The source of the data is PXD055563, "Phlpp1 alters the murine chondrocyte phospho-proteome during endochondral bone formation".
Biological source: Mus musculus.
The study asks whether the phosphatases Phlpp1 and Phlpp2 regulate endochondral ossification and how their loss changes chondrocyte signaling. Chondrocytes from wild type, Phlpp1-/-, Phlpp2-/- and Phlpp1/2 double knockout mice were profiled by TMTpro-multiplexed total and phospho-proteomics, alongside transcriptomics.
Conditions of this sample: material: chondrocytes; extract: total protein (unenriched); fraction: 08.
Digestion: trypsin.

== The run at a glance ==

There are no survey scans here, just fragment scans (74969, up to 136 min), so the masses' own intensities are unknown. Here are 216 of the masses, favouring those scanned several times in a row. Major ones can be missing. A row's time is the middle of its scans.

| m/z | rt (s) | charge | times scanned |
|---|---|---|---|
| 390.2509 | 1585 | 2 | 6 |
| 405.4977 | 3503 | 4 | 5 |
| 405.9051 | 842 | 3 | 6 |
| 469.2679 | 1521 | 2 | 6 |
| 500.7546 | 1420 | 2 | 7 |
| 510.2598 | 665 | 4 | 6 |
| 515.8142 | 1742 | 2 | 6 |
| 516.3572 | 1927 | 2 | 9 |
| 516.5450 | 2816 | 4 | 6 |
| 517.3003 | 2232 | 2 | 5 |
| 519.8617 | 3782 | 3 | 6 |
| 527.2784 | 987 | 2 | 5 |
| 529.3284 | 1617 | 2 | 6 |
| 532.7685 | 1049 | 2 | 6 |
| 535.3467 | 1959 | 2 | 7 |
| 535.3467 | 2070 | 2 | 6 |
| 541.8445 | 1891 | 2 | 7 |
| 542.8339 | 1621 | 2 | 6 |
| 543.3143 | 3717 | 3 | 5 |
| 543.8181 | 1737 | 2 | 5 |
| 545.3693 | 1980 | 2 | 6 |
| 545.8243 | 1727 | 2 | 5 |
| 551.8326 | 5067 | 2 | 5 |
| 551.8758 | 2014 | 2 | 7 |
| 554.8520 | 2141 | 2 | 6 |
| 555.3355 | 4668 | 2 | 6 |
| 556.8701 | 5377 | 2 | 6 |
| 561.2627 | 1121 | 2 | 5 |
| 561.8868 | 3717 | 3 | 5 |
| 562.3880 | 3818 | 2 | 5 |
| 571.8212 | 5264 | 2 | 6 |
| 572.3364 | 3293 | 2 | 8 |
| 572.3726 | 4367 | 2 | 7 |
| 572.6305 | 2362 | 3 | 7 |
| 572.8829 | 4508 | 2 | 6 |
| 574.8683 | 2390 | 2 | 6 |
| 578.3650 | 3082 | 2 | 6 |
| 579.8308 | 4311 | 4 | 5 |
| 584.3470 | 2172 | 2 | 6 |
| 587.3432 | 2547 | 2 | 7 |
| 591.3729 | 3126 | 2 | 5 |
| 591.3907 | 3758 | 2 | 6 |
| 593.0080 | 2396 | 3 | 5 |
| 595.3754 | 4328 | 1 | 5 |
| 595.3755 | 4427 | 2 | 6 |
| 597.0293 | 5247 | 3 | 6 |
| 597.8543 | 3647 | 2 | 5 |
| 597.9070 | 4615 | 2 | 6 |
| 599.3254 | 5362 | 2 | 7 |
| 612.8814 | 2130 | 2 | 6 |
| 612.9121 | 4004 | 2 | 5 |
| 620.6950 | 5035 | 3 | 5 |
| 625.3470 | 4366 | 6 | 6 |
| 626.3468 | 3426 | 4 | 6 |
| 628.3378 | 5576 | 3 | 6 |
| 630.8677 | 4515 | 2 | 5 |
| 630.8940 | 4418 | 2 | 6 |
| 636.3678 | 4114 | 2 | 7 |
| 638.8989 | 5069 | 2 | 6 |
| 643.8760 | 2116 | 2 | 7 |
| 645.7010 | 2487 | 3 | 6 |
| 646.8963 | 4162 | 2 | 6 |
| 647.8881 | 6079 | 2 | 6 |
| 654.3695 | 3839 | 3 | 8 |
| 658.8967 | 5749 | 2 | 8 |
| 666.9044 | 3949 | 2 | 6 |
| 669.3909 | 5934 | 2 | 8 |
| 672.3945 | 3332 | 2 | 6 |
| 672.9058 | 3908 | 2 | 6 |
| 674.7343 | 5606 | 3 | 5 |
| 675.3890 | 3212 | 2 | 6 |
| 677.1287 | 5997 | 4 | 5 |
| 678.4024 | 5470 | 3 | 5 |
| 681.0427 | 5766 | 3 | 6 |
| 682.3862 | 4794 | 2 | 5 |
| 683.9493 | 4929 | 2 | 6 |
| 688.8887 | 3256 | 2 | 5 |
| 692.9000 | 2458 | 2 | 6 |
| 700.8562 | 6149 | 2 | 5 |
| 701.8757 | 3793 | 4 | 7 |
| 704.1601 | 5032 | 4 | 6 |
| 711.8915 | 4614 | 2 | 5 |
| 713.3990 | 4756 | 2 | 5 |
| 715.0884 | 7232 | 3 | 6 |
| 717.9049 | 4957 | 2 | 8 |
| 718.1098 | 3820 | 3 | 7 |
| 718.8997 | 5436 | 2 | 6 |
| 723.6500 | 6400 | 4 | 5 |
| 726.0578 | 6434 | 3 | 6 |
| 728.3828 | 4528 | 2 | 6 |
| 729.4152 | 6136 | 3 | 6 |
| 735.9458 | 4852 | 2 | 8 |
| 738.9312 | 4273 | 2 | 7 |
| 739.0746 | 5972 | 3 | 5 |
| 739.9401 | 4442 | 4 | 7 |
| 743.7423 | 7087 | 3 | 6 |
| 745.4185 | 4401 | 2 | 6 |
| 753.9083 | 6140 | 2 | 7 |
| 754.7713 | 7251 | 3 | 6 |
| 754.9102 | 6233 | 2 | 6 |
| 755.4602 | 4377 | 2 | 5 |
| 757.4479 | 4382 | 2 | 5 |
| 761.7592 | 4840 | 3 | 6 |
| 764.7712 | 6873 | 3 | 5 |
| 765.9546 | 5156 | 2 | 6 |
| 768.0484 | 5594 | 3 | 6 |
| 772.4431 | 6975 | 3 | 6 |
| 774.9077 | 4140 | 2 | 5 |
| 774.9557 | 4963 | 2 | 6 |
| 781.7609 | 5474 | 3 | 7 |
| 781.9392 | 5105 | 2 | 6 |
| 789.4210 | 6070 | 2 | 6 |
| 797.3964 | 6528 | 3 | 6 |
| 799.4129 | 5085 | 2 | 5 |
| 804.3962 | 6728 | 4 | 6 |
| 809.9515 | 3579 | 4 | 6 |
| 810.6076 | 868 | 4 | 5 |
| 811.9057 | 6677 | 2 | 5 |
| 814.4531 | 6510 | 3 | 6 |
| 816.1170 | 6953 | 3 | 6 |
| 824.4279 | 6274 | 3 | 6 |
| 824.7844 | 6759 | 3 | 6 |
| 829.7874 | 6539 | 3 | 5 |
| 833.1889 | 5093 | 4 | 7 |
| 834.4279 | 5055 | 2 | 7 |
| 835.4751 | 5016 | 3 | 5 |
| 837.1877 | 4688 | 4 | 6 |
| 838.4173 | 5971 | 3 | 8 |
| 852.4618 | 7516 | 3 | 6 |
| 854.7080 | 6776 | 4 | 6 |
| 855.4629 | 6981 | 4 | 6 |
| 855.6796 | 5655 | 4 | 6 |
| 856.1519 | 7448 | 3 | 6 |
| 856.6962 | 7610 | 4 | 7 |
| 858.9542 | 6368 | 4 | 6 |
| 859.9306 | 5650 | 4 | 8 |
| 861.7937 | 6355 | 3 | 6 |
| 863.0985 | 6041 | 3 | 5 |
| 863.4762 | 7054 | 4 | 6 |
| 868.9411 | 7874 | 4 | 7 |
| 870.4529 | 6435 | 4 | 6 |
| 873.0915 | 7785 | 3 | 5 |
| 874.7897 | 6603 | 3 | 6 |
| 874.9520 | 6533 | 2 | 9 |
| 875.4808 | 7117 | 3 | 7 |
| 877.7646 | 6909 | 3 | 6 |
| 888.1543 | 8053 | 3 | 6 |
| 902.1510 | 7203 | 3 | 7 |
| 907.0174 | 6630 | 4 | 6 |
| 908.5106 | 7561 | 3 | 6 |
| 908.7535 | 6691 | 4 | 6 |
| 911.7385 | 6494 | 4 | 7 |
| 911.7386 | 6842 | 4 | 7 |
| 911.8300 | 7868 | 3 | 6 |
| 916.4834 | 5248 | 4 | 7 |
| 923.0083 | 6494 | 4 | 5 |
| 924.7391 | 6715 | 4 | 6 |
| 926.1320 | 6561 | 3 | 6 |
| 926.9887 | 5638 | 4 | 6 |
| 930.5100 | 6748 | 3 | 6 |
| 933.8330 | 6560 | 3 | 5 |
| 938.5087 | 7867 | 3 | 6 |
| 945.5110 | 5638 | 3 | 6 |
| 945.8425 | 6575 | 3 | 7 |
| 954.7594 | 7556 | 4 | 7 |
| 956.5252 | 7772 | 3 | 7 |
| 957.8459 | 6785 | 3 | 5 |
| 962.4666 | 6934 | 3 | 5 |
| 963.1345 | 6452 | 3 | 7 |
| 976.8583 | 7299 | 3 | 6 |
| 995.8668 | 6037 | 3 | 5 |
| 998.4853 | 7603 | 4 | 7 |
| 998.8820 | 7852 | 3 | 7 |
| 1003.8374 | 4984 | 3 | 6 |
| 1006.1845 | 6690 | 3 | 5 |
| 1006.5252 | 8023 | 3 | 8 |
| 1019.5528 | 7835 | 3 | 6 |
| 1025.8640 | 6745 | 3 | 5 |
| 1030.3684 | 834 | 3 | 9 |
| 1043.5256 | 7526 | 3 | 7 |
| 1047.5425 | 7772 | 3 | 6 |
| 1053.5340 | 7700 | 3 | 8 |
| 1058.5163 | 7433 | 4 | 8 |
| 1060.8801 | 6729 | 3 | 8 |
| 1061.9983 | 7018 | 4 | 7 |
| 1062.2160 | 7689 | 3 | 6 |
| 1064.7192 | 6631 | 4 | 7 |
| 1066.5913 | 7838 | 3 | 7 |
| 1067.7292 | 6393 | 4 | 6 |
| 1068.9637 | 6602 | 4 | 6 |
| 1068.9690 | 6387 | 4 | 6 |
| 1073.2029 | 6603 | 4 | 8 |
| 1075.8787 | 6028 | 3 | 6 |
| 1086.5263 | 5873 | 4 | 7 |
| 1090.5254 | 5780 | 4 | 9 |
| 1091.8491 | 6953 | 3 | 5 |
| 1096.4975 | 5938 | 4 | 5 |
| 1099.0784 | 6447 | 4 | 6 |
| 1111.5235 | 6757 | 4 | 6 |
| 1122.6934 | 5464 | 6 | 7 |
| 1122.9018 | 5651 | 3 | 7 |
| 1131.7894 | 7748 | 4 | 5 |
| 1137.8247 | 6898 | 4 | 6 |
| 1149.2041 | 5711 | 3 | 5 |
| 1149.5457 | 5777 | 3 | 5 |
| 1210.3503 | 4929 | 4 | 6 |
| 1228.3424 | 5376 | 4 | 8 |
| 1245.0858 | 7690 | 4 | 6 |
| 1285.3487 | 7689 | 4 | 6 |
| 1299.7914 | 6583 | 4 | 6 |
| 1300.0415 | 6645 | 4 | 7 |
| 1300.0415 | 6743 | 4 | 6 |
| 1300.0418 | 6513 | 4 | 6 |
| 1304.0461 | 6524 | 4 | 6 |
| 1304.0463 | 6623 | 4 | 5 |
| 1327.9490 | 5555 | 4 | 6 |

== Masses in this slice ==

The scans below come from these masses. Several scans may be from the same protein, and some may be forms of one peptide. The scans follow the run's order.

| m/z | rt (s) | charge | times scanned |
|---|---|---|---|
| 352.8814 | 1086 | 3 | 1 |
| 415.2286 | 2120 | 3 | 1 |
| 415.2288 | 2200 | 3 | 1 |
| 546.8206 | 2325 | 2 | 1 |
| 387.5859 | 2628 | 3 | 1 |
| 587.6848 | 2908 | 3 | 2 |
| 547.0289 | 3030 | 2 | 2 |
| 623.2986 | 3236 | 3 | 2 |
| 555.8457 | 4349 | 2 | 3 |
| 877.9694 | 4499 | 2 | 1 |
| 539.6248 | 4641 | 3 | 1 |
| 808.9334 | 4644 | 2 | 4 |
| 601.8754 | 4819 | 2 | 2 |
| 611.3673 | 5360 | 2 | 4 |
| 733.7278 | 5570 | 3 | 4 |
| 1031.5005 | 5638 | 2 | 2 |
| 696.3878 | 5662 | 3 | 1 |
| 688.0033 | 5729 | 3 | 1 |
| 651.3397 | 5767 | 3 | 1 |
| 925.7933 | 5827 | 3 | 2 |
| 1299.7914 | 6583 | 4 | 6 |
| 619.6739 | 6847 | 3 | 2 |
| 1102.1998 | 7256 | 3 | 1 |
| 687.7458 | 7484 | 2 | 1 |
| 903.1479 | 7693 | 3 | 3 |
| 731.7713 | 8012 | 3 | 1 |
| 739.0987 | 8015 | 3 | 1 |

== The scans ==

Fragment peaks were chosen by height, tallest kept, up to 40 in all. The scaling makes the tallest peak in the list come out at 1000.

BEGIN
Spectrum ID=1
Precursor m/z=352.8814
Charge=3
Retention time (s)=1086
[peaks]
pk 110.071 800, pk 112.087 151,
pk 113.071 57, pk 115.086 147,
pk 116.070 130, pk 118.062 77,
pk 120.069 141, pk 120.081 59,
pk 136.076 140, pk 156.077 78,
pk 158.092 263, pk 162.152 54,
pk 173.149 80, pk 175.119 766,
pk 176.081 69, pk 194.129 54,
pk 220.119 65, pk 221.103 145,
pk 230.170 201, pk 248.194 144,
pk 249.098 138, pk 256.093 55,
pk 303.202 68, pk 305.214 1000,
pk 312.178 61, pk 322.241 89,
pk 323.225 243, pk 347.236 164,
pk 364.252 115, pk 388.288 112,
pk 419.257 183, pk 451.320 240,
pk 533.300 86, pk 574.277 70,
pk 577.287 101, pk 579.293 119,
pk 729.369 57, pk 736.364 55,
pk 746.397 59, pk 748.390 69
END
Explained peaks: none
Interpretation: unassigned

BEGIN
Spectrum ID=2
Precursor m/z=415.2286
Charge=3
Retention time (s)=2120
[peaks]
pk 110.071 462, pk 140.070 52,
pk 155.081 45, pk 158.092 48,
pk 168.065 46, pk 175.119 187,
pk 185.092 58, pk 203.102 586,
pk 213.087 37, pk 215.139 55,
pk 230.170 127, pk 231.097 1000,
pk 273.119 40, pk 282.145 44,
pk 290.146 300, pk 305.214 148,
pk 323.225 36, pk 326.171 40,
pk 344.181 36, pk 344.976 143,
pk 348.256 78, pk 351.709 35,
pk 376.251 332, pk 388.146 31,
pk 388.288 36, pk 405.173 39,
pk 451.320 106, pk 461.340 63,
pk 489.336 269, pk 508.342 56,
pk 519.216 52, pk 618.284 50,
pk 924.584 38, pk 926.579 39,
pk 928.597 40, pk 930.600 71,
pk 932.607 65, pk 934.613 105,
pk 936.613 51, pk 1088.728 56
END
Explained peaks:
175.119  y1 +R
290.146  y2 +D
405.173  y3 +N(+0.98)
519.216  y4 +N
618.284  y5 +V
376.251  b1 +(+304.21)-A
489.336  b2 +L
158.092  y1-NH3
273.119  y2-NH3
388.146  y3-NH3
348.256  a1
461.340  a2
110.071  immonium H
305.214  intact tag
Interpretation: (+304.21)-ALHVNN(+0.98)DR (confident)
Source protein: Pre-mRNA-processing-splicing factor 8 (Prpf8, Q99PV0)

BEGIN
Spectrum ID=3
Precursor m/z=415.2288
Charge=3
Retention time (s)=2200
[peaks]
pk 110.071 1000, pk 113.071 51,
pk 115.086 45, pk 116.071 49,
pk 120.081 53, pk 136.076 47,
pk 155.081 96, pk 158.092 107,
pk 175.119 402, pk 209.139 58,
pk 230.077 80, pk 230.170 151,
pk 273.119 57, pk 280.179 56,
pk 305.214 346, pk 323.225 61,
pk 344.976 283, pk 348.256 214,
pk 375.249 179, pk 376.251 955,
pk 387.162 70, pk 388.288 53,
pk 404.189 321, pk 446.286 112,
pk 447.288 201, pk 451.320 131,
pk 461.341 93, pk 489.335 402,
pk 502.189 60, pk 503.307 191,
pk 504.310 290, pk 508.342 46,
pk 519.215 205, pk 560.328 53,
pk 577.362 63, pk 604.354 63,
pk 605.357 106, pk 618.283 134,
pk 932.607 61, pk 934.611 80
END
The same precursor as scan 2. A modification may sit on another residue here, which would move the fragments between the two sites. The peaks in common include that scan's b1, b2, y1, y4 and y5.
Explained peaks:
175.119  y1 +R
404.189  y3 +ND
519.215  y4 +N(+0.98)
618.283  y5 +V
376.251  b1 +(+304.21)-A
489.335  b2 +L
158.092  y1-NH3
273.119  y2-NH3
387.162  y3-NH3
502.189  y4-NH3
348.256  a1
461.341  a2
230.077  N(+0.98)N internal
110.071  immonium H
305.214  intact tag
Interpretation: (+304.21)-ALHVN(+0.98)NDR (confident)
Source protein: Pre-mRNA-processing-splicing factor 8 (Prpf8, Q99PV0)

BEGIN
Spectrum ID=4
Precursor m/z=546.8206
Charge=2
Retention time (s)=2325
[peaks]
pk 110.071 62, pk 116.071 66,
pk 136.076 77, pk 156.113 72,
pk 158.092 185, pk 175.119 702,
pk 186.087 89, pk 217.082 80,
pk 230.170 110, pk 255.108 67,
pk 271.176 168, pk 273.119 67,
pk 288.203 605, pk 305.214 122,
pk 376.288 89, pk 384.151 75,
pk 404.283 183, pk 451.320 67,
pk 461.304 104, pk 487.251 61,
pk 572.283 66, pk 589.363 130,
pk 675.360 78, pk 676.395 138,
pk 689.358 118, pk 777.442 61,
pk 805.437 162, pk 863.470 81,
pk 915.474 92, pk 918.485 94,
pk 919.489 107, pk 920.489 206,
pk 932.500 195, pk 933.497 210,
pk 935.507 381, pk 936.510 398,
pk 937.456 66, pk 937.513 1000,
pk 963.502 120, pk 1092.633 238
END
Explained peaks:
175.119  y1 +R
288.203  y2 +I
689.358  y6
404.283  b1 +(+304.21)-V
461.304  b2 +G
589.363  b3 +Q
676.395  b4 +S
805.437  b5 +E
158.092  y1-NH3
271.176  y2-NH3
487.251  y4-NH3
376.288  a1
777.442  a5
1092.633  parent
255.108  GQS-H2O internal
273.119  GQS internal
305.214  intact tag
Interpretation: (+304.21)-VGQSEIR (confident)
Source protein: E3 ubiquitin-protein ligase HUWE1 (Huwe1, Q7TMY8)

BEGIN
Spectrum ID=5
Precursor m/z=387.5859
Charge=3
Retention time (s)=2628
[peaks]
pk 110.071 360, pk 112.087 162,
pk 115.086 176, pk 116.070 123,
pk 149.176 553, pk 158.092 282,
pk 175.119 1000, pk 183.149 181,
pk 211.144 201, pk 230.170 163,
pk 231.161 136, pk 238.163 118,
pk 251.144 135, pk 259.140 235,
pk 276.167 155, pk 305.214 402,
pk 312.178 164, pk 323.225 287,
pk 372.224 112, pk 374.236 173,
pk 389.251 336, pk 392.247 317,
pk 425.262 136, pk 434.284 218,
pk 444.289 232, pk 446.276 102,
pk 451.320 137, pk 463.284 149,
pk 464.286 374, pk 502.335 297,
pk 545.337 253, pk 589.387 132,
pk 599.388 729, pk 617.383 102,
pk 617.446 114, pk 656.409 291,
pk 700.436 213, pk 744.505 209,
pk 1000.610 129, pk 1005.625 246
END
Explained peaks:
175.119  y1 +R
276.167  y2 +T
389.251  y3 +L
502.335  y4 +L
599.388  y5 +P
700.436  y6 +T
231.161  b1++ +(+304.21)-R
158.092  y1-NH3
259.140  y2-NH3
372.224  y3-NH3
545.337  b2-NH3
183.149  PL-CO internal
211.144  PL internal
112.087  immonium R-NH3
305.214  intact tag
Interpretation: (+304.21)-RTPLLTR (confident)
Source protein: E3 ubiquitin-protein ligase HUWE1 (Huwe1, Q7TMY8)

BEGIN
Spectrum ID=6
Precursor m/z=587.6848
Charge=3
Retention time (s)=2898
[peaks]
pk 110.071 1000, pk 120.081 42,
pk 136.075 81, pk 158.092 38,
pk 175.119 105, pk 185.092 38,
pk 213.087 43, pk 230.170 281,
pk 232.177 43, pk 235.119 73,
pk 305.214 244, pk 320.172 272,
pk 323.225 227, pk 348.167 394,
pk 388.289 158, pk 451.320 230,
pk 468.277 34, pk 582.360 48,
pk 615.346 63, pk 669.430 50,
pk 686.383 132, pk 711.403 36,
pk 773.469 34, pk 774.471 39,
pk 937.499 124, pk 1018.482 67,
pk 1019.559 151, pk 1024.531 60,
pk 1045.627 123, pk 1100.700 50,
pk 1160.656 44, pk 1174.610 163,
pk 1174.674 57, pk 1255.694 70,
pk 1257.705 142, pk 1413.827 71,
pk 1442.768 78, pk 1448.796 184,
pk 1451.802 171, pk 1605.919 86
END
Explained peaks:
451.320  y1 +K(+304.21)
582.360  y2 +M
711.403  y3 +E
937.499  y5 +PE
1024.531  y6 +S
305.214  intact tag
Interpretation: (+304.21)-K(+304.21)SPEEMK(+304.21) (fairly confident)
Source protein: E3 ubiquitin-protein ligase HUWE1 (Huwe1, Q7TMY8)

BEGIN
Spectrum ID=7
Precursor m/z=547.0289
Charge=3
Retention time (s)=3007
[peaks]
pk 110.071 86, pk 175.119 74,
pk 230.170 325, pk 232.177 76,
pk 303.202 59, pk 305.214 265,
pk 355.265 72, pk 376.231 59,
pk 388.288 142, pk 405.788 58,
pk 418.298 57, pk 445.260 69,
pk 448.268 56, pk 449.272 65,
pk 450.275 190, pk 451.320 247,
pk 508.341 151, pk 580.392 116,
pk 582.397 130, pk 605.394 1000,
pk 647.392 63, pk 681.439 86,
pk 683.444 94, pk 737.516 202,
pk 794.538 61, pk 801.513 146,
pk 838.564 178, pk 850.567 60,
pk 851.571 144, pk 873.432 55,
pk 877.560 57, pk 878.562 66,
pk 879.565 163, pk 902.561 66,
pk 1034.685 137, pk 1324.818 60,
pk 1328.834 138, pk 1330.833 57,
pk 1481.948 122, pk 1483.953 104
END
Explained peaks:
451.320  y1 +K(+304.21)
508.341  y2 +G
605.394  y3 +P
303.202  y3++
801.513  y5 +PV
902.561  y6 +T
737.516  b1 +(+304.21)-K(+304.21)
838.564  b2 +T
1034.685  b4 +PV
305.214  intact tag
Interpretation: (+304.21)-K(+304.21)TPVPGK(+304.21) (confident)
Source protein: Ras-related protein Rap-1b (Rap1b, Q99JI6)

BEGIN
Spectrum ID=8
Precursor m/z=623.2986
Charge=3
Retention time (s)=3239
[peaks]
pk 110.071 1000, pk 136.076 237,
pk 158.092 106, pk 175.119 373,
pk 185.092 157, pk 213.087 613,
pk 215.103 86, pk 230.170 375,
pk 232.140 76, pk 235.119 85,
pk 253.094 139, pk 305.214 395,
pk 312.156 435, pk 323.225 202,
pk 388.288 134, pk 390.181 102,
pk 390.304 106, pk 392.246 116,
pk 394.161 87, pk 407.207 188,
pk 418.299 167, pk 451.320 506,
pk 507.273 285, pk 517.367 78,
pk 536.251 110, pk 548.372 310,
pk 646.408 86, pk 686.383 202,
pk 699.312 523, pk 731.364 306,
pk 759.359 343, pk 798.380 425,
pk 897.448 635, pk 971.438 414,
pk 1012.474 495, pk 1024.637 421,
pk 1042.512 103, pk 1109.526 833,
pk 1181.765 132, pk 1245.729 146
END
Explained peaks:
175.119  y1 +R
407.207  y3 +TM
536.251  y4 +E
699.312  y5 +Y
798.380  y6 +V
897.448  y7 +V
1012.474  y8 +D
1109.526  y9 +P
392.246  b1 +(+304.21)-S
507.273  b2 +D
759.359  b4 +DH
971.438  b6 +PD
158.092  y1-NH3
390.181  y3-NH3
731.364  a4
185.092  PD-CO internal
213.087  PD internal
215.103  DV internal
235.119  HP internal
253.094  DH internal
312.156  PDV internal
394.161  YET internal
110.071  immonium H
136.076  immonium Y
305.214  intact tag
Interpretation: (+304.21)-SDDHPDVVYETMR (confident)
Source protein: DCC-interacting protein 13-alpha (Appl1, Q8K3H0)

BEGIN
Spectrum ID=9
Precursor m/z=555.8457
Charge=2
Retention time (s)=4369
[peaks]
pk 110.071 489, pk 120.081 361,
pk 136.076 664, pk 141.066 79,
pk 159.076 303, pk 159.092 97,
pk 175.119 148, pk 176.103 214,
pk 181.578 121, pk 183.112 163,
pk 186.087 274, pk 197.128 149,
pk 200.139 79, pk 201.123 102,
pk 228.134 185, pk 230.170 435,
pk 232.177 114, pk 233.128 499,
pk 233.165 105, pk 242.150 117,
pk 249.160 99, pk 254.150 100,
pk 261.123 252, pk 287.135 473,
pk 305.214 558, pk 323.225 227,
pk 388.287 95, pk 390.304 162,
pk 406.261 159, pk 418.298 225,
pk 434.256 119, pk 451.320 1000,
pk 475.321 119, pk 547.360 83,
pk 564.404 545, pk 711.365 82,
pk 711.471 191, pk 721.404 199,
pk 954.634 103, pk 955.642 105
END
Explained peaks:
451.320  y1 +K(+304.21)
564.404  y2 +L
711.471  y3 +F
159.076  b2 +TG
287.135  b3 +Q
141.066  b2-H2O
120.081  immonium F
305.214  intact tag
Interpretation: TGQLFLK(+304.21) (confident)
Source protein: Pre-mRNA-processing-splicing factor 8 (Prpf8, Q99PV0)

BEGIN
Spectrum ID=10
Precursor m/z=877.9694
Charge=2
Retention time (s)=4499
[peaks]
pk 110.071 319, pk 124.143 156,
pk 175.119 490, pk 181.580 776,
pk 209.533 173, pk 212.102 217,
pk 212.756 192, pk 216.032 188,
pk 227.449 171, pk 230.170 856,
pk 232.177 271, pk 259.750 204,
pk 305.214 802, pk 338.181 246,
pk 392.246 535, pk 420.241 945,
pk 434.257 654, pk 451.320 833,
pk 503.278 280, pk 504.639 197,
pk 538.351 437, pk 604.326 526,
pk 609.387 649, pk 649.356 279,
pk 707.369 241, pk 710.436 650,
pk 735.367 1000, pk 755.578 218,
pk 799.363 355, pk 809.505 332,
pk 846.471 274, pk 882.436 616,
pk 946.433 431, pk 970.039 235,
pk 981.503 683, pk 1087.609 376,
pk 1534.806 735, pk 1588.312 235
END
Explained peaks:
451.320  y1 +K(+304.21)
538.351  y2 +S
609.387  y3 +A
710.436  y4 +T
809.505  y5 +V
1087.609  y7 +MF
420.241  b1 +(+304.21)-D
799.363  b4 +M(+15.99)TM
946.433  b5 +F
503.278  b2-CH4SO
604.326  b3-CH4SO
735.367  b4-CH4SO
882.436  b5-CH4SO
981.503  b6-CH4SO
392.246  a1
305.214  intact tag
Interpretation: (+304.21)-DM(+15.99)TMFVTASK(+304.21) (fairly confident); else (+304.21)-DMTM(+15.99)FVTASK(+304.21) (doubtful)
These differ only in where the modification sits.
Source protein: Eukaryotic translation initiation factor 3 subunit I (Eif3i, Q9QZD9)

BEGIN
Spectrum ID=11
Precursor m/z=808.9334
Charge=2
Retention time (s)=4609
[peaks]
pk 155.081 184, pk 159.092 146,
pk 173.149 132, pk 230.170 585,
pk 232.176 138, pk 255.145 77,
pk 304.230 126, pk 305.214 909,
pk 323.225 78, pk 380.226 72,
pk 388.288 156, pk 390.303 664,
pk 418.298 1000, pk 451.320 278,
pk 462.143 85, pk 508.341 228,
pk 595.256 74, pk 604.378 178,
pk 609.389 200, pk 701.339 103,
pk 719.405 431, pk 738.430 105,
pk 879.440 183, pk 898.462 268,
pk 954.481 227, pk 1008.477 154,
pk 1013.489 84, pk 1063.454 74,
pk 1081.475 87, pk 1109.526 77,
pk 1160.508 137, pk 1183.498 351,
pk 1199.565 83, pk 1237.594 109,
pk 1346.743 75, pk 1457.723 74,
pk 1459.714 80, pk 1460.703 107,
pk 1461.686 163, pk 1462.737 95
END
Explained peaks:
451.320  y1 +K(+304.21)
508.341  y2 +G
609.389  y3 +T
738.430  y4 +E
898.462  y5 +C(+57.02)
1013.489  y6 +D
1199.565  y7 +W
418.298  b1 +(+304.21)-L
604.378  b2 +W
719.405  b3 +D
879.440  b4 +C(+57.02)
1008.477  b5 +E
1109.526  b6 +T
390.303  a1
462.143  WDC(+57.02) internal
159.092  immonium W
305.214  intact tag
Interpretation: (+304.21)-LWDC(+57.02)ETGK(+304.21) (confident)
Source protein: Eukaryotic translation initiation factor 3 subunit I (Eif3i, Q9QZD9)

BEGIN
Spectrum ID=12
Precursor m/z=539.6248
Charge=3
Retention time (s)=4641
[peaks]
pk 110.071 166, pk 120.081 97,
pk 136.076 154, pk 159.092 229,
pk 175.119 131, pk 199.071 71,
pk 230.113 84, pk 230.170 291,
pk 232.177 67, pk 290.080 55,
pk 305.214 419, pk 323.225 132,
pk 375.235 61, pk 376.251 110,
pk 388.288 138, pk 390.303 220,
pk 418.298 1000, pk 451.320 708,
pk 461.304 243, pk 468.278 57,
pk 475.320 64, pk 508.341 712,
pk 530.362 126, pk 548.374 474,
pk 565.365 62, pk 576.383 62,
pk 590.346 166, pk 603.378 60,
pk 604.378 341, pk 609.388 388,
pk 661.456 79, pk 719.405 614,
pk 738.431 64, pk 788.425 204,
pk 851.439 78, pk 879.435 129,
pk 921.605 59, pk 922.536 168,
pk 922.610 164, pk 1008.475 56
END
The same neutral mass as scan 11, at another charge. Shared peaks include that scan's b2, b3, b4, b5, y1, y2, y3 and y4.
Explained peaks:
451.320  y1 +K(+304.21)
508.341  y2 +G
609.388  y3 +T
738.431  y4 +E
418.298  b1 +(+304.21)-L
604.378  b2 +W
719.405  b3 +D
879.435  b4 +C(+57.02)
1008.475  b5 +E
390.303  a1
576.383  a2
851.439  a4
290.080  C(+57.02)E internal
159.092  immonium W
305.214  intact tag
Interpretation: (+304.21)-LWDC(+57.02)ETGK(+304.21) (confident)
Source protein: Eukaryotic translation initiation factor 3 subunit I (Eif3i, Q9QZD9)

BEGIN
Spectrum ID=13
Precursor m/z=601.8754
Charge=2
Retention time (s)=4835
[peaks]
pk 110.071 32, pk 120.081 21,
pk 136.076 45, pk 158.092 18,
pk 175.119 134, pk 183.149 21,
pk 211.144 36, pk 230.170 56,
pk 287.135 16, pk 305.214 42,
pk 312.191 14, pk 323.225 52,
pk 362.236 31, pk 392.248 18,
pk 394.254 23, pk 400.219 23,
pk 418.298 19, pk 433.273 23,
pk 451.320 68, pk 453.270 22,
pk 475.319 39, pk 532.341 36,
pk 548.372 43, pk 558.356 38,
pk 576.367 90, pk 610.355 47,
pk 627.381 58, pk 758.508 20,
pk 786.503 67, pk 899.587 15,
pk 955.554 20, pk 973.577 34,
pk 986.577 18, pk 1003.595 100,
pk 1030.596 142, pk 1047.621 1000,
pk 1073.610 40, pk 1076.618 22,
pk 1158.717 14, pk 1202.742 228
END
Explained peaks:
175.119  y1 +R
627.381  y5
362.236  b1 +(+304.21)-G
475.319  b2 +I
576.367  b3 +T
786.503  b5 +PL
899.587  b6 +L
158.092  y1-NH3
287.135  y2-NH3
400.219  y3-NH3
610.355  y5-NH3
558.356  b3-H2O
548.372  a3
758.508  a5
1202.742  parent
312.191  ITP internal
453.270  PLLE internal
305.214  intact tag
Interpretation: (+304.21)-GITPLLER (confident)
Source protein: Pre-mRNA-processing-splicing factor 8 (Prpf8, Q99PV0)

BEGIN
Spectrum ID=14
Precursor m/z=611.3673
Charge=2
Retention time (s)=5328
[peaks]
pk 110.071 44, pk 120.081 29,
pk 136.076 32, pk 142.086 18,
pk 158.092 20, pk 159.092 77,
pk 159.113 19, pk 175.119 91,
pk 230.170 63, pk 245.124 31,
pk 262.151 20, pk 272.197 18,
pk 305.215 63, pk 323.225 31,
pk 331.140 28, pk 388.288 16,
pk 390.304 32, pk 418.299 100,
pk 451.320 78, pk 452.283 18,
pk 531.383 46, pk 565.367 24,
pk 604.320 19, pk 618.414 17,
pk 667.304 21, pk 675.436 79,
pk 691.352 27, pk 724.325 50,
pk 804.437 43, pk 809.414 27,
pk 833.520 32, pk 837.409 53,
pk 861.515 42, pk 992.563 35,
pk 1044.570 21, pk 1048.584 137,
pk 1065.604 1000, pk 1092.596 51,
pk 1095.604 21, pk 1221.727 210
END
Explained peaks:
175.119  y1 +R
262.151  y2 +S
604.320  y5 +GWV
691.352  y6 +S
804.437  y7 +I
418.299  b1 +(+304.21)-L
531.383  b2 +I
618.414  b3 +S
675.436  b4 +G
861.515  b5 +W
158.092  y1-NH3
245.124  y2-NH3
390.304  a1
833.520  a5
1221.727  parent
331.140  SGW internal
159.092  immonium W
305.215  intact tag
Interpretation: (+304.21)-LISGWVSR (confident)
Source protein: Exportin-1 (Xpo1, Q6P5F9)

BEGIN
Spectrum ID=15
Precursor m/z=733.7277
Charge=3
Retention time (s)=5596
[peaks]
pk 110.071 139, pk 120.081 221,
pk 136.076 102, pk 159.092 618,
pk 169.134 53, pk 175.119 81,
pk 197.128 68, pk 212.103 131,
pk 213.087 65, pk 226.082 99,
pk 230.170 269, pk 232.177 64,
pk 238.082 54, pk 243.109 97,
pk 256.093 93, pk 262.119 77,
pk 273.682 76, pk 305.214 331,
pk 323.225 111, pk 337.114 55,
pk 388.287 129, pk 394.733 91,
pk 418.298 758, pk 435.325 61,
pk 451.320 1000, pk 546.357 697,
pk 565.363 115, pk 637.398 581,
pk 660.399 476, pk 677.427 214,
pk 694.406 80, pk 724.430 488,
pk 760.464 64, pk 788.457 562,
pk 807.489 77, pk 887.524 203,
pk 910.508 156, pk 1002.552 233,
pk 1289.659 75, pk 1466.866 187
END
Explained peaks:
451.320  y1 +K(+304.21)
637.398  y2 +W
724.430  y3 +S
910.508  y4 +W
418.298  b1 +(+304.21)-L
546.357  b2 +Q
660.399  b3 +N
788.457  b4 +Q
887.524  b5 +V
1002.552  b6 +N(+0.98)
1289.659  b9 +GTE
760.464  a4
243.109  QN internal
159.092  immonium W
305.214  intact tag
Interpretation: (+304.21)-LQNQVN(+0.98)GTEWSWK(+304.21) (confident)
Source protein: Exportin-1 (Xpo1, Q6P5F9)

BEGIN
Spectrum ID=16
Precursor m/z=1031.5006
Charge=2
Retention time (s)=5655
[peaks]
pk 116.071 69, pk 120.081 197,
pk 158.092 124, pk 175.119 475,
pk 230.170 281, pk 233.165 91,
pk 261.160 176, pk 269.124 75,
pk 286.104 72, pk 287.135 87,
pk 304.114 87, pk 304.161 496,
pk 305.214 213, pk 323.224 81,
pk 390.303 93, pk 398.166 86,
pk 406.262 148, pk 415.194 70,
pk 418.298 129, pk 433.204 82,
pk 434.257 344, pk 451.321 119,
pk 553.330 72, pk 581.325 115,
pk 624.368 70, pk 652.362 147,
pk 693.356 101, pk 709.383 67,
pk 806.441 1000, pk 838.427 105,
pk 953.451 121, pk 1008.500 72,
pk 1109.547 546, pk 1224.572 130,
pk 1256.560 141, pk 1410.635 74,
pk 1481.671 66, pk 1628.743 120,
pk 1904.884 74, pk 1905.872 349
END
Explained peaks:
175.119  y1 +R
304.161  y2 +E
433.204  y3 +E
693.356  y5 +FL
806.441  y6 +L
1008.500  y8 +SD
1109.547  y9 +T
1224.572  y10 +D
1410.635  y12 +GE
1481.671  y13 +A
1628.743  y14 +F
434.257  b1 +(+304.21)-E
581.325  b2 +F
652.362  b3 +A
709.383  b4 +G
838.427  b5 +E
953.451  b6 +D
1256.560  b9 +TSD
158.092  y1-NH3
287.135  y2-NH3
415.194  y3-H2O
406.262  a1
553.330  a2
624.368  a3
233.165  LF-CO internal
261.160  LF internal
286.104  DTS-H2O internal
304.114  DTS internal
120.081  immonium F
305.214  intact tag
Interpretation: (+304.21)-EFAGEDTSDLFLEER (confident)
Source protein: Exportin-1 (Xpo1, Q6P5F9)

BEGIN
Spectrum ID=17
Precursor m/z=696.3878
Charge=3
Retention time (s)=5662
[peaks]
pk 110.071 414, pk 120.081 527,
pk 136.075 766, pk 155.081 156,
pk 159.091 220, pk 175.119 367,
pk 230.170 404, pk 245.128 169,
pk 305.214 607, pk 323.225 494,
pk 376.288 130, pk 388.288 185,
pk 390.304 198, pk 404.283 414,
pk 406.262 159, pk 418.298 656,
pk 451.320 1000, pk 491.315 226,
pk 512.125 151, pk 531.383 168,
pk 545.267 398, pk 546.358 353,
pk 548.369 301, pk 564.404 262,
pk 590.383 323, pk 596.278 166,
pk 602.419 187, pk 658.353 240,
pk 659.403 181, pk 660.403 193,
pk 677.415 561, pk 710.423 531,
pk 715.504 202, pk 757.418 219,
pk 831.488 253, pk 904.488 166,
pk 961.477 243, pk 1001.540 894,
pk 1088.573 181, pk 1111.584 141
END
Explained peaks:
175.119  y1 +R
545.267  y5
658.353  y6 +L
757.418  y7 +V
904.488  y8 +F
1001.540  y9 +P
1088.573  y10 +S
404.283  b1 +(+304.21)-V
491.315  b2 +S
590.383  b3 +V
677.415  b4 +S
831.488  b6 +PG
659.403  b4-H2O
376.288  a1
120.081  immonium F
305.214  intact tag
Interpretation: (+304.21)-VSVSPGPASPFVLPEGSR (confident)
Source protein: tRNA pseudouridine synthase-like 1 (Pusl1, A2ADA5)

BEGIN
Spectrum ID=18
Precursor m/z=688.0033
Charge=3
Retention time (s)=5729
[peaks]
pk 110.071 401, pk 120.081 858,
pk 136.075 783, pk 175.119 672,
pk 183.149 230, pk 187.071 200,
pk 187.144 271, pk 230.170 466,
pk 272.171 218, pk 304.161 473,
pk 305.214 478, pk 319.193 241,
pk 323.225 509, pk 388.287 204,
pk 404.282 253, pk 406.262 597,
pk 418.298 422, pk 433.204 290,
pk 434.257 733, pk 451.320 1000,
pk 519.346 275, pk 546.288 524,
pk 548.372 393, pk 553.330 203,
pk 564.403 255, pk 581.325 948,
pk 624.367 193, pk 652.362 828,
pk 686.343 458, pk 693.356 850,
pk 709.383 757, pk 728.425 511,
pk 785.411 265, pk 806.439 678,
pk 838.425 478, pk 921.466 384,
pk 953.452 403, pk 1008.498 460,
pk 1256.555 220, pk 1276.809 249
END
Same neutral mass as scan 16, at another charge. Shared peaks include scan 16's b6, b9, y1, y2, y3, y5, y6 and y8.
Explained peaks:
175.119  y1 +R
304.161  y2 +E
433.204  y3 +E
546.288  y4 +L
693.356  y5 +F
806.439  y6 +L
921.466  y7 +D
1008.498  y8 +S
434.257  b1 +(+304.21)-E
581.325  b2 +F
652.362  b3 +A
709.383  b4 +G
838.425  b5 +E
953.452  b6 +D
1256.555  b9 +TSD
406.262  a1
553.330  a2
624.367  a3
187.071  GE internal
120.081  immonium F
305.214  intact tag
Interpretation: (+304.21)-EFAGEDTSDLFLEER (confident)
Source protein: Exportin-1 (Xpo1, Q6P5F9)

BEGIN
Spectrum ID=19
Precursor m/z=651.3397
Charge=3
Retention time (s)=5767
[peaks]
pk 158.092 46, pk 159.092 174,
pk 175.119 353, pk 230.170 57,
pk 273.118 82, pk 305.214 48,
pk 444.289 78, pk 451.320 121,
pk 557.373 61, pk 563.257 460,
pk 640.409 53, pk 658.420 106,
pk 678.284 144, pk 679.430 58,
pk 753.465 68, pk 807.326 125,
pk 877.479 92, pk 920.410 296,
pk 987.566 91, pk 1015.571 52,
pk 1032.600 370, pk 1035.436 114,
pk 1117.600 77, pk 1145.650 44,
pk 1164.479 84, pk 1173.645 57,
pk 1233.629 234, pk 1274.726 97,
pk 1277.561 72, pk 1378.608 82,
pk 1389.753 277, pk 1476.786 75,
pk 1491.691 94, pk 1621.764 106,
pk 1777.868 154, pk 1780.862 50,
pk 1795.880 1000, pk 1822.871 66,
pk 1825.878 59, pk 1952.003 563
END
Explained peaks:
175.119  y1 +R
563.257  y4 +SWD
678.284  y5 +D
807.326  y6 +E
920.410  y7 +L
1035.436  y8 +D
1164.479  y9 +E
1277.561  y10 +L
1378.608  y11 +T
1491.691  y12 +L
1032.600  b6
1274.726  b8 +LE
1389.753  b9 +D
1476.786  b10 +S
158.092  y1-NH3
273.118  y2-NH3
557.373  b2-NH3
658.420  b3-NH3
1015.571  b6-NH3
1952.003  parent
159.092  immonium W
305.214  intact tag
Interpretation: (+304.21)-RLTLEDLEDSWDR (confident)
Source protein: Pre-mRNA-processing-splicing factor 8 (Prpf8, Q99PV0)

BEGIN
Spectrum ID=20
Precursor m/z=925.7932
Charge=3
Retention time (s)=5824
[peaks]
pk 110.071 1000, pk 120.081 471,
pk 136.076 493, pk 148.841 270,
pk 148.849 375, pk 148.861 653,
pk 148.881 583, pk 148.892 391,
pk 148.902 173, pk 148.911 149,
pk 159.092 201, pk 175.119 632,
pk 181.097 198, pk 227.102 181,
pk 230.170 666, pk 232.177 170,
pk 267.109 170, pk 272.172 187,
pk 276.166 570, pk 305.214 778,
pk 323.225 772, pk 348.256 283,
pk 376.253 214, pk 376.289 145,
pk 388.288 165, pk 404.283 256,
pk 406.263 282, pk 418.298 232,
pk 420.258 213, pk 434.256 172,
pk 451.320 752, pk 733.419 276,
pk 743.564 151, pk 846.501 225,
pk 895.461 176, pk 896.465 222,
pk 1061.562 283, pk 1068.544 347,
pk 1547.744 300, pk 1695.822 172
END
Explained peaks: none
Interpretation: unknown

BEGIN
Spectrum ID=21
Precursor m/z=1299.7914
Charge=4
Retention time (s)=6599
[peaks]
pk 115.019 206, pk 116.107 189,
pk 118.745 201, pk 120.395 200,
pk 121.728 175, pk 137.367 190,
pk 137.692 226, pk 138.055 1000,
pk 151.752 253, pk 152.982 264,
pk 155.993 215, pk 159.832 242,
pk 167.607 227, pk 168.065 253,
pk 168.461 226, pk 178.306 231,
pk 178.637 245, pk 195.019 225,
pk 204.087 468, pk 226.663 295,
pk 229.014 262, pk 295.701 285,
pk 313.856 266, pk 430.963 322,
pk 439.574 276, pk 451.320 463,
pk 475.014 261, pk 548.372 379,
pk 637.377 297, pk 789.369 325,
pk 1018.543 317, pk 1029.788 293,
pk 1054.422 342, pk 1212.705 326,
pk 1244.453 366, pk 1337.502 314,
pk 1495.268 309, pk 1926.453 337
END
Explained peaks: none
Interpretation: none found

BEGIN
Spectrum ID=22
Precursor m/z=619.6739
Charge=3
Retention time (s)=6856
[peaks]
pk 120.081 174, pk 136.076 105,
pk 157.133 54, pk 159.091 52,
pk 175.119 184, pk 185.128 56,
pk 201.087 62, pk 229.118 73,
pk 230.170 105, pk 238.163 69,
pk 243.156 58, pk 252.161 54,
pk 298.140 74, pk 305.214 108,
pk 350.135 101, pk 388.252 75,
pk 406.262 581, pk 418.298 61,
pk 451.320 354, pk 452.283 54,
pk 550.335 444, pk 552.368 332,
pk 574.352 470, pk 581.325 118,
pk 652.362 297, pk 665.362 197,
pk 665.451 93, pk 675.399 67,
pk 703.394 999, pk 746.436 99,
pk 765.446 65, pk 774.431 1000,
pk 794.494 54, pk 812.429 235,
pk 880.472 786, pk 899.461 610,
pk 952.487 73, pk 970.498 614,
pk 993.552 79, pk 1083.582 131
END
Explained peaks:
175.119  y1 +R
550.335  y4 +YIV
665.362  y5 +D
812.429  y6 +F
899.461  y7 +S
970.498  y8 +A
1083.582  y9 +L
406.262  b1 +(+304.21)-T
574.352  b3 +PA
703.394  b4 +E
774.431  b5 +A
952.487  y8-H2O
675.399  a4
746.436  a5
157.133  AL-CO internal
185.128  AL internal
201.087  AE internal
298.140  PAE internal
350.135  SFD internal
120.081  immonium F
136.076  immonium Y
305.214  intact tag
Interpretation: (+304.21)-TPAEALASFDYIVR (confident)
Source protein: Prostaglandin E synthase 2 (Ptges2, Q8BWM0)
Likely interfering peptide: (+304.21)-FEALDLAELTK(+304.21), 3+, precursor 620.03. Ions: y1 451.320, y2 552.368, b2 581.325, b3 652.362, y3 665.451, b4 765.446, y4 794.494, b5 880.472, b6 993.552

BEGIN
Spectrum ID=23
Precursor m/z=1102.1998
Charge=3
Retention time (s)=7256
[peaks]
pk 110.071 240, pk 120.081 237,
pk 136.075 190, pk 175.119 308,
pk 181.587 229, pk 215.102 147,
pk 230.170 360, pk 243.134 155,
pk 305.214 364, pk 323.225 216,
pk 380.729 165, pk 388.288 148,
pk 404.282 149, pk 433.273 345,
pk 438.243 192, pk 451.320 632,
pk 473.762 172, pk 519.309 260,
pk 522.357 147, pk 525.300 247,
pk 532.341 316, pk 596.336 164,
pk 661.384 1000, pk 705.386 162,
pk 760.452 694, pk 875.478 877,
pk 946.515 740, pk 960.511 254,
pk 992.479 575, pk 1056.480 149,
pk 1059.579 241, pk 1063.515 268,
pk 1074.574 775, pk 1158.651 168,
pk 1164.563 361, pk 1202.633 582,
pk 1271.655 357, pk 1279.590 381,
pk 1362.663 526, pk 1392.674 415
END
Explained peaks:
175.119  y1 +R
1056.480  y9
433.273  b1 +(+304.21)-Q
532.341  b2 +V
661.384  b3 +E
760.452  b4 +V
875.478  b5 +D
946.515  b6 +A
1074.574  b7 +Q
1202.633  b8 +Q
1362.663  b9 +C(+57.02)
992.479  y9-CH4SO
1063.515  y10-CH4SO
1164.563  y11-CH4SO
1279.590  y12-CH4SO
1392.674  y13-CH4SO
215.102  VD internal
243.134  LE internal
120.081  immonium F
305.214  intact tag
Interpretation: (+304.21)-QVEVDAQQC(+57.02)MLEILDTAGTEQFTAM(+15.99)R (fairly confident)
Source protein: Ras-related protein Rap-1b (Rap1b, Q99JI6)

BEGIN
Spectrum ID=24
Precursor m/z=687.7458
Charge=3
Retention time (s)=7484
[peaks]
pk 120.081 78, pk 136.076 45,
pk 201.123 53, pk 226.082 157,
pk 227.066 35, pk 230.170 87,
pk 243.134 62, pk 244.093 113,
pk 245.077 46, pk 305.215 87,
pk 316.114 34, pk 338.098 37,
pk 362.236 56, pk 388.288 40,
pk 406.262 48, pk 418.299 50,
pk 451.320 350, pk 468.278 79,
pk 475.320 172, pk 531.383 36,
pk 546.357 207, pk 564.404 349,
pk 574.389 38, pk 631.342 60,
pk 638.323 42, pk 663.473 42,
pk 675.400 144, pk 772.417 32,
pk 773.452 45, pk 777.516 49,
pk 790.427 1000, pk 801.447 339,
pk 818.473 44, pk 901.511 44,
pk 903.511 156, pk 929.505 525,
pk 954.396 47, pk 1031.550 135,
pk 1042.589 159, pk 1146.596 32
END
Explained peaks:
451.320  y1 +K(+304.21)
564.404  y2 +I
663.473  y3 +V
777.516  y4 +N
468.278  b1 +(+304.21)-Y
631.342  b2 +Y
801.447  b4 +GL
929.505  b5 +Q
1042.589  b6 +I
773.452  a4
901.511  a5
136.076  immonium Y
305.215  intact tag
Interpretation: (+304.21)-YYGLQILENVIK(+304.21) (confident)
Source protein: Exportin-1 (Xpo1, Q6P5F9)

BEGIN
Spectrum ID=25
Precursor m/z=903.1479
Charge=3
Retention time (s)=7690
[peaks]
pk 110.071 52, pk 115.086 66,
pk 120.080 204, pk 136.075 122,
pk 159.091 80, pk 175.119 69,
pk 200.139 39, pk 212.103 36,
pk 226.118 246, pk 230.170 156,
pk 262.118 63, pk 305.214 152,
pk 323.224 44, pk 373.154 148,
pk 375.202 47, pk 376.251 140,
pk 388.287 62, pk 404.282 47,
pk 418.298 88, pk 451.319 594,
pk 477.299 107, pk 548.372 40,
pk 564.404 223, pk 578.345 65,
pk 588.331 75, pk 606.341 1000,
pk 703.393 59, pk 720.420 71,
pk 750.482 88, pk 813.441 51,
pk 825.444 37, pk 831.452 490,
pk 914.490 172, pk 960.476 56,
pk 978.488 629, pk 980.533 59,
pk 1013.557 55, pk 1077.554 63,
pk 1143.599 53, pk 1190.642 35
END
Explained peaks:
451.319  y1 +K(+304.21)
564.404  y2 +L
750.482  y3 +W
980.533  y5 +DD
1143.599  y6 +Y
376.251  b1 +(+304.21)-A
477.299  b2 +T
606.341  b3 +E
703.393  b4 +P
831.452  b5 +Q
978.488  b6 +M(+15.99)
1077.554  b7 +V
1190.642  b8 +L
588.331  b3-H2O
813.441  b5-H2O
914.490  b6-CH4SO
960.476  b6-H2O
1013.557  b7-CH4SO
578.345  a3
226.118  PQ internal
262.118  FN internal
373.154  PQM(+15.99) internal
375.202  LFN internal
120.080  immonium F
136.075  immonium Y
159.091  immonium W
305.214  intact tag
Interpretation: (+304.21)-ATEPQM(+15.99)VLFNLYDDWLK(+304.21) (confident)
Source protein: Pre-mRNA-processing-splicing factor 8 (Prpf8, Q99PV0)

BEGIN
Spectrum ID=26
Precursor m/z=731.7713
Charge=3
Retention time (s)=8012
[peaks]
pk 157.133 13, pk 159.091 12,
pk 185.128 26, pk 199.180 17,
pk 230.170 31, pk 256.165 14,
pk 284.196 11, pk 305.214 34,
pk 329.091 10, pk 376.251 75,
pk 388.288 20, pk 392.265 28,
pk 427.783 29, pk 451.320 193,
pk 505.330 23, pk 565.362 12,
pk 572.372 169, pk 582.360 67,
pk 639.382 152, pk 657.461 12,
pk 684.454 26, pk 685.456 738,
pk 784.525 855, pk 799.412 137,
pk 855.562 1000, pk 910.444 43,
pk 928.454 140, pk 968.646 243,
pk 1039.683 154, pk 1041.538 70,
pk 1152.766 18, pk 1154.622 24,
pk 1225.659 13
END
Explained peaks:
451.320  y1 +K(+304.21)
582.360  y2 +M
639.382  y3 +G
799.412  y4 +C(+57.02)
928.454  y5 +E
1041.538  y6 +I
1154.622  y7 +L
1225.659  y8 +A
376.251  b1 +(+304.21)-A
572.372  b3 +PV
685.456  b4 +L
784.525  b5 +V
855.562  b6 +A
968.646  b7 +L
1039.683  b8 +A
1152.766  b9 +L
910.444  y5-H2O
657.461  a4
157.133  AL-CO internal
185.128  AL internal
256.165  ALA internal
284.196  LVA internal
305.214  intact tag
Interpretation: (+304.21)-APVLVALALIEC(+57.02)GMK(+304.21) (confident)
Source protein: Protein tyrosine phosphatase type IVA 2 (Ptp4a2, O70274)

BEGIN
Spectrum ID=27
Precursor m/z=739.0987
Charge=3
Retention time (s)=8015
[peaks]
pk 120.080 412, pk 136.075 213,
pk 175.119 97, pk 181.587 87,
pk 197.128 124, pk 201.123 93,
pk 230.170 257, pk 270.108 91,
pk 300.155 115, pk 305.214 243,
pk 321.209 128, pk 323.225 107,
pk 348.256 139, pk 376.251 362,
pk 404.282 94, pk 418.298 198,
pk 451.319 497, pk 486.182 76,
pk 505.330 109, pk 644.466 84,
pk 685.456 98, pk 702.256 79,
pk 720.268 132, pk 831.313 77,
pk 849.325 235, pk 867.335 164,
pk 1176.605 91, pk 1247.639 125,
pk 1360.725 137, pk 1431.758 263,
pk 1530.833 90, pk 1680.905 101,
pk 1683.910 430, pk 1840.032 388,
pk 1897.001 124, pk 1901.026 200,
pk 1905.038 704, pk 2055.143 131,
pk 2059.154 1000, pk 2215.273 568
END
Against scan 26, this peptide measures about 21.98 Da heavier. The peaks in common include scan 26's b1, b4 and y1. Shifted by that mass: scan 26's y7 to 1176.605, y8 to 1247.639.
Explained peaks:
451.319  y1 +K(+304.21)
1176.605  y7
1247.639  y8 +A
1360.725  y9 +L
1431.758  y10 +A
1530.833  y11 +V
1840.032  y14 +PVL
376.251  b1 +(+304.21)-A
685.456  b4 +PVL
348.256  a1
2215.273  parent
305.214  intact tag
Interpretation: (+304.21)-APVLVALALIEC(+57.02)GMK(+304.21) plus a sodium ion in place of a proton (+21.982 Da), site not determined (fairly confident)
Source protein: Protein tyrosine phosphatase type IVA 2 (Ptp4a2, O70274)

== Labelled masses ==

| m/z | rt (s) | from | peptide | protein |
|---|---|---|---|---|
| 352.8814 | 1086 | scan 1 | no label | - |
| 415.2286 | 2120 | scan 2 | (+304.21)-ALHVNN(+0.98)DR | Prpf8 |
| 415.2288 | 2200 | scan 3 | (+304.21)-ALHVN(+0.98)NDR | Prpf8 |
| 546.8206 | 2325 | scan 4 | (+304.21)-VGQSEIR | Huwe1 |
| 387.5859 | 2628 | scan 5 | (+304.21)-RTPLLTR | Huwe1 |
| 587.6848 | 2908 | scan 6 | (+304.21)-K(+304.21)SPEEMK(+304.21) | Huwe1 |
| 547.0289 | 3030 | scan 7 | (+304.21)-K(+304.21)TPVPGK(+304.21) | Rap1b |
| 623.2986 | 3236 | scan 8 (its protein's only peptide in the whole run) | (+304.21)-SDDHPDVVYETMR | Appl1 (rests on one peptide) |
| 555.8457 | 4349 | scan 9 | TGQLFLK(+304.21) | Prpf8 |
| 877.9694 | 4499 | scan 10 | (+304.21)-DM(+15.99)TMFVTASK(+304.21) (site uncertain) | Eif3i |
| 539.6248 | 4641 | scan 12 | (+304.21)-LWDC(+57.02)ETGK(+304.21) | Eif3i |
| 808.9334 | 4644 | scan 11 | (+304.21)-LWDC(+57.02)ETGK(+304.21) | Eif3i |
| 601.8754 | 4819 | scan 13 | (+304.21)-GITPLLER | Prpf8 |
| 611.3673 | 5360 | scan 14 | (+304.21)-LISGWVSR | Xpo1 |
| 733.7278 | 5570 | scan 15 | (+304.21)-LQNQVN(+0.98)GTEWSWK(+304.21) | Xpo1 |
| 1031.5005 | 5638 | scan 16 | (+304.21)-EFAGEDTSDLFLEER | Xpo1 |
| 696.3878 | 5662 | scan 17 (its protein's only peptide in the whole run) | (+304.21)-VSVSPGPASPFVLPEGSR | Pusl1 (rests on one peptide) |
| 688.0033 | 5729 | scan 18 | (+304.21)-EFAGEDTSDLFLEER | Xpo1 |
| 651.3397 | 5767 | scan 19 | (+304.21)-RLTLEDLEDSWDR | Prpf8 |
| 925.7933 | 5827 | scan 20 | no label | - |
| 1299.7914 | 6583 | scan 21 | no label | - |
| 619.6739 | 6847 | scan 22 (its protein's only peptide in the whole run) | (+304.21)-TPAEALASFDYIVR | Ptges2 (rests on one peptide) |
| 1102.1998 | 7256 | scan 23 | (+304.21)-QVEVDAQQC(+57.02)MLEILDTAGTEQFTAM(+15.99)R | Rap1b |
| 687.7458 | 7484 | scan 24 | (+304.21)-YYGLQILENVIK(+304.21) | Xpo1 |
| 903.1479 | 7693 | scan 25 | (+304.21)-ATEPQM(+15.99)VLFNLYDDWLK(+304.21) | Prpf8 |
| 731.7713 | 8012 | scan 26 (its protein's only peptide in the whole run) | (+304.21)-APVLVALALIEC(+57.02)GMK(+304.21) | Ptp4a2 (rests on one peptide) |
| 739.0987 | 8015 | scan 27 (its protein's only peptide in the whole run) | (+304.21)-APVLVALALIEC(+57.02)GMK(+304.21) with a sodium ion in place of a proton (+21.982 Da) (unlocalised) | Ptp4a2 (rests on one peptide) |

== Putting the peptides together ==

- Scans 2, 3, 9, 13, 19 and 25: 5 peptides of Pre-mRNA-processing-splicing factor 8 (Prpf8, Q99PV0). These scans cover residues 643-650, 1402-1414, 1814-1820, 1909-1925 and 1942-1949 of its 2335 residues.
- Scans 4, 5 and 6: 3 peptides of E3 ubiquitin-protein ligase HUWE1 (Huwe1, Q7TMY8). These scans cover residues 156-162, 912-918 and 4040-4046 of its 4377 residues.
- Scans 7 and 23: 2 peptides of Ras-related protein Rap-1b (Rap1b, Q99JI6). These scans cover residues 43-68 and 168-174 of its 184 residues.
- Scans 10, 11 and 12: 2 peptides of Eukaryotic translation initiation factor 3 subunit I (Eif3i, Q9QZD9). These scans cover residues 78-85 and 199-208 of its 325 residues.
- Scans 14, 15, 16, 18 and 24: 4 peptides of Exportin-1 (Xpo1, Q6P5F9). These scans cover residues 77-88, 480-492, 758-765 and 1024-1038 of its 1071 residues.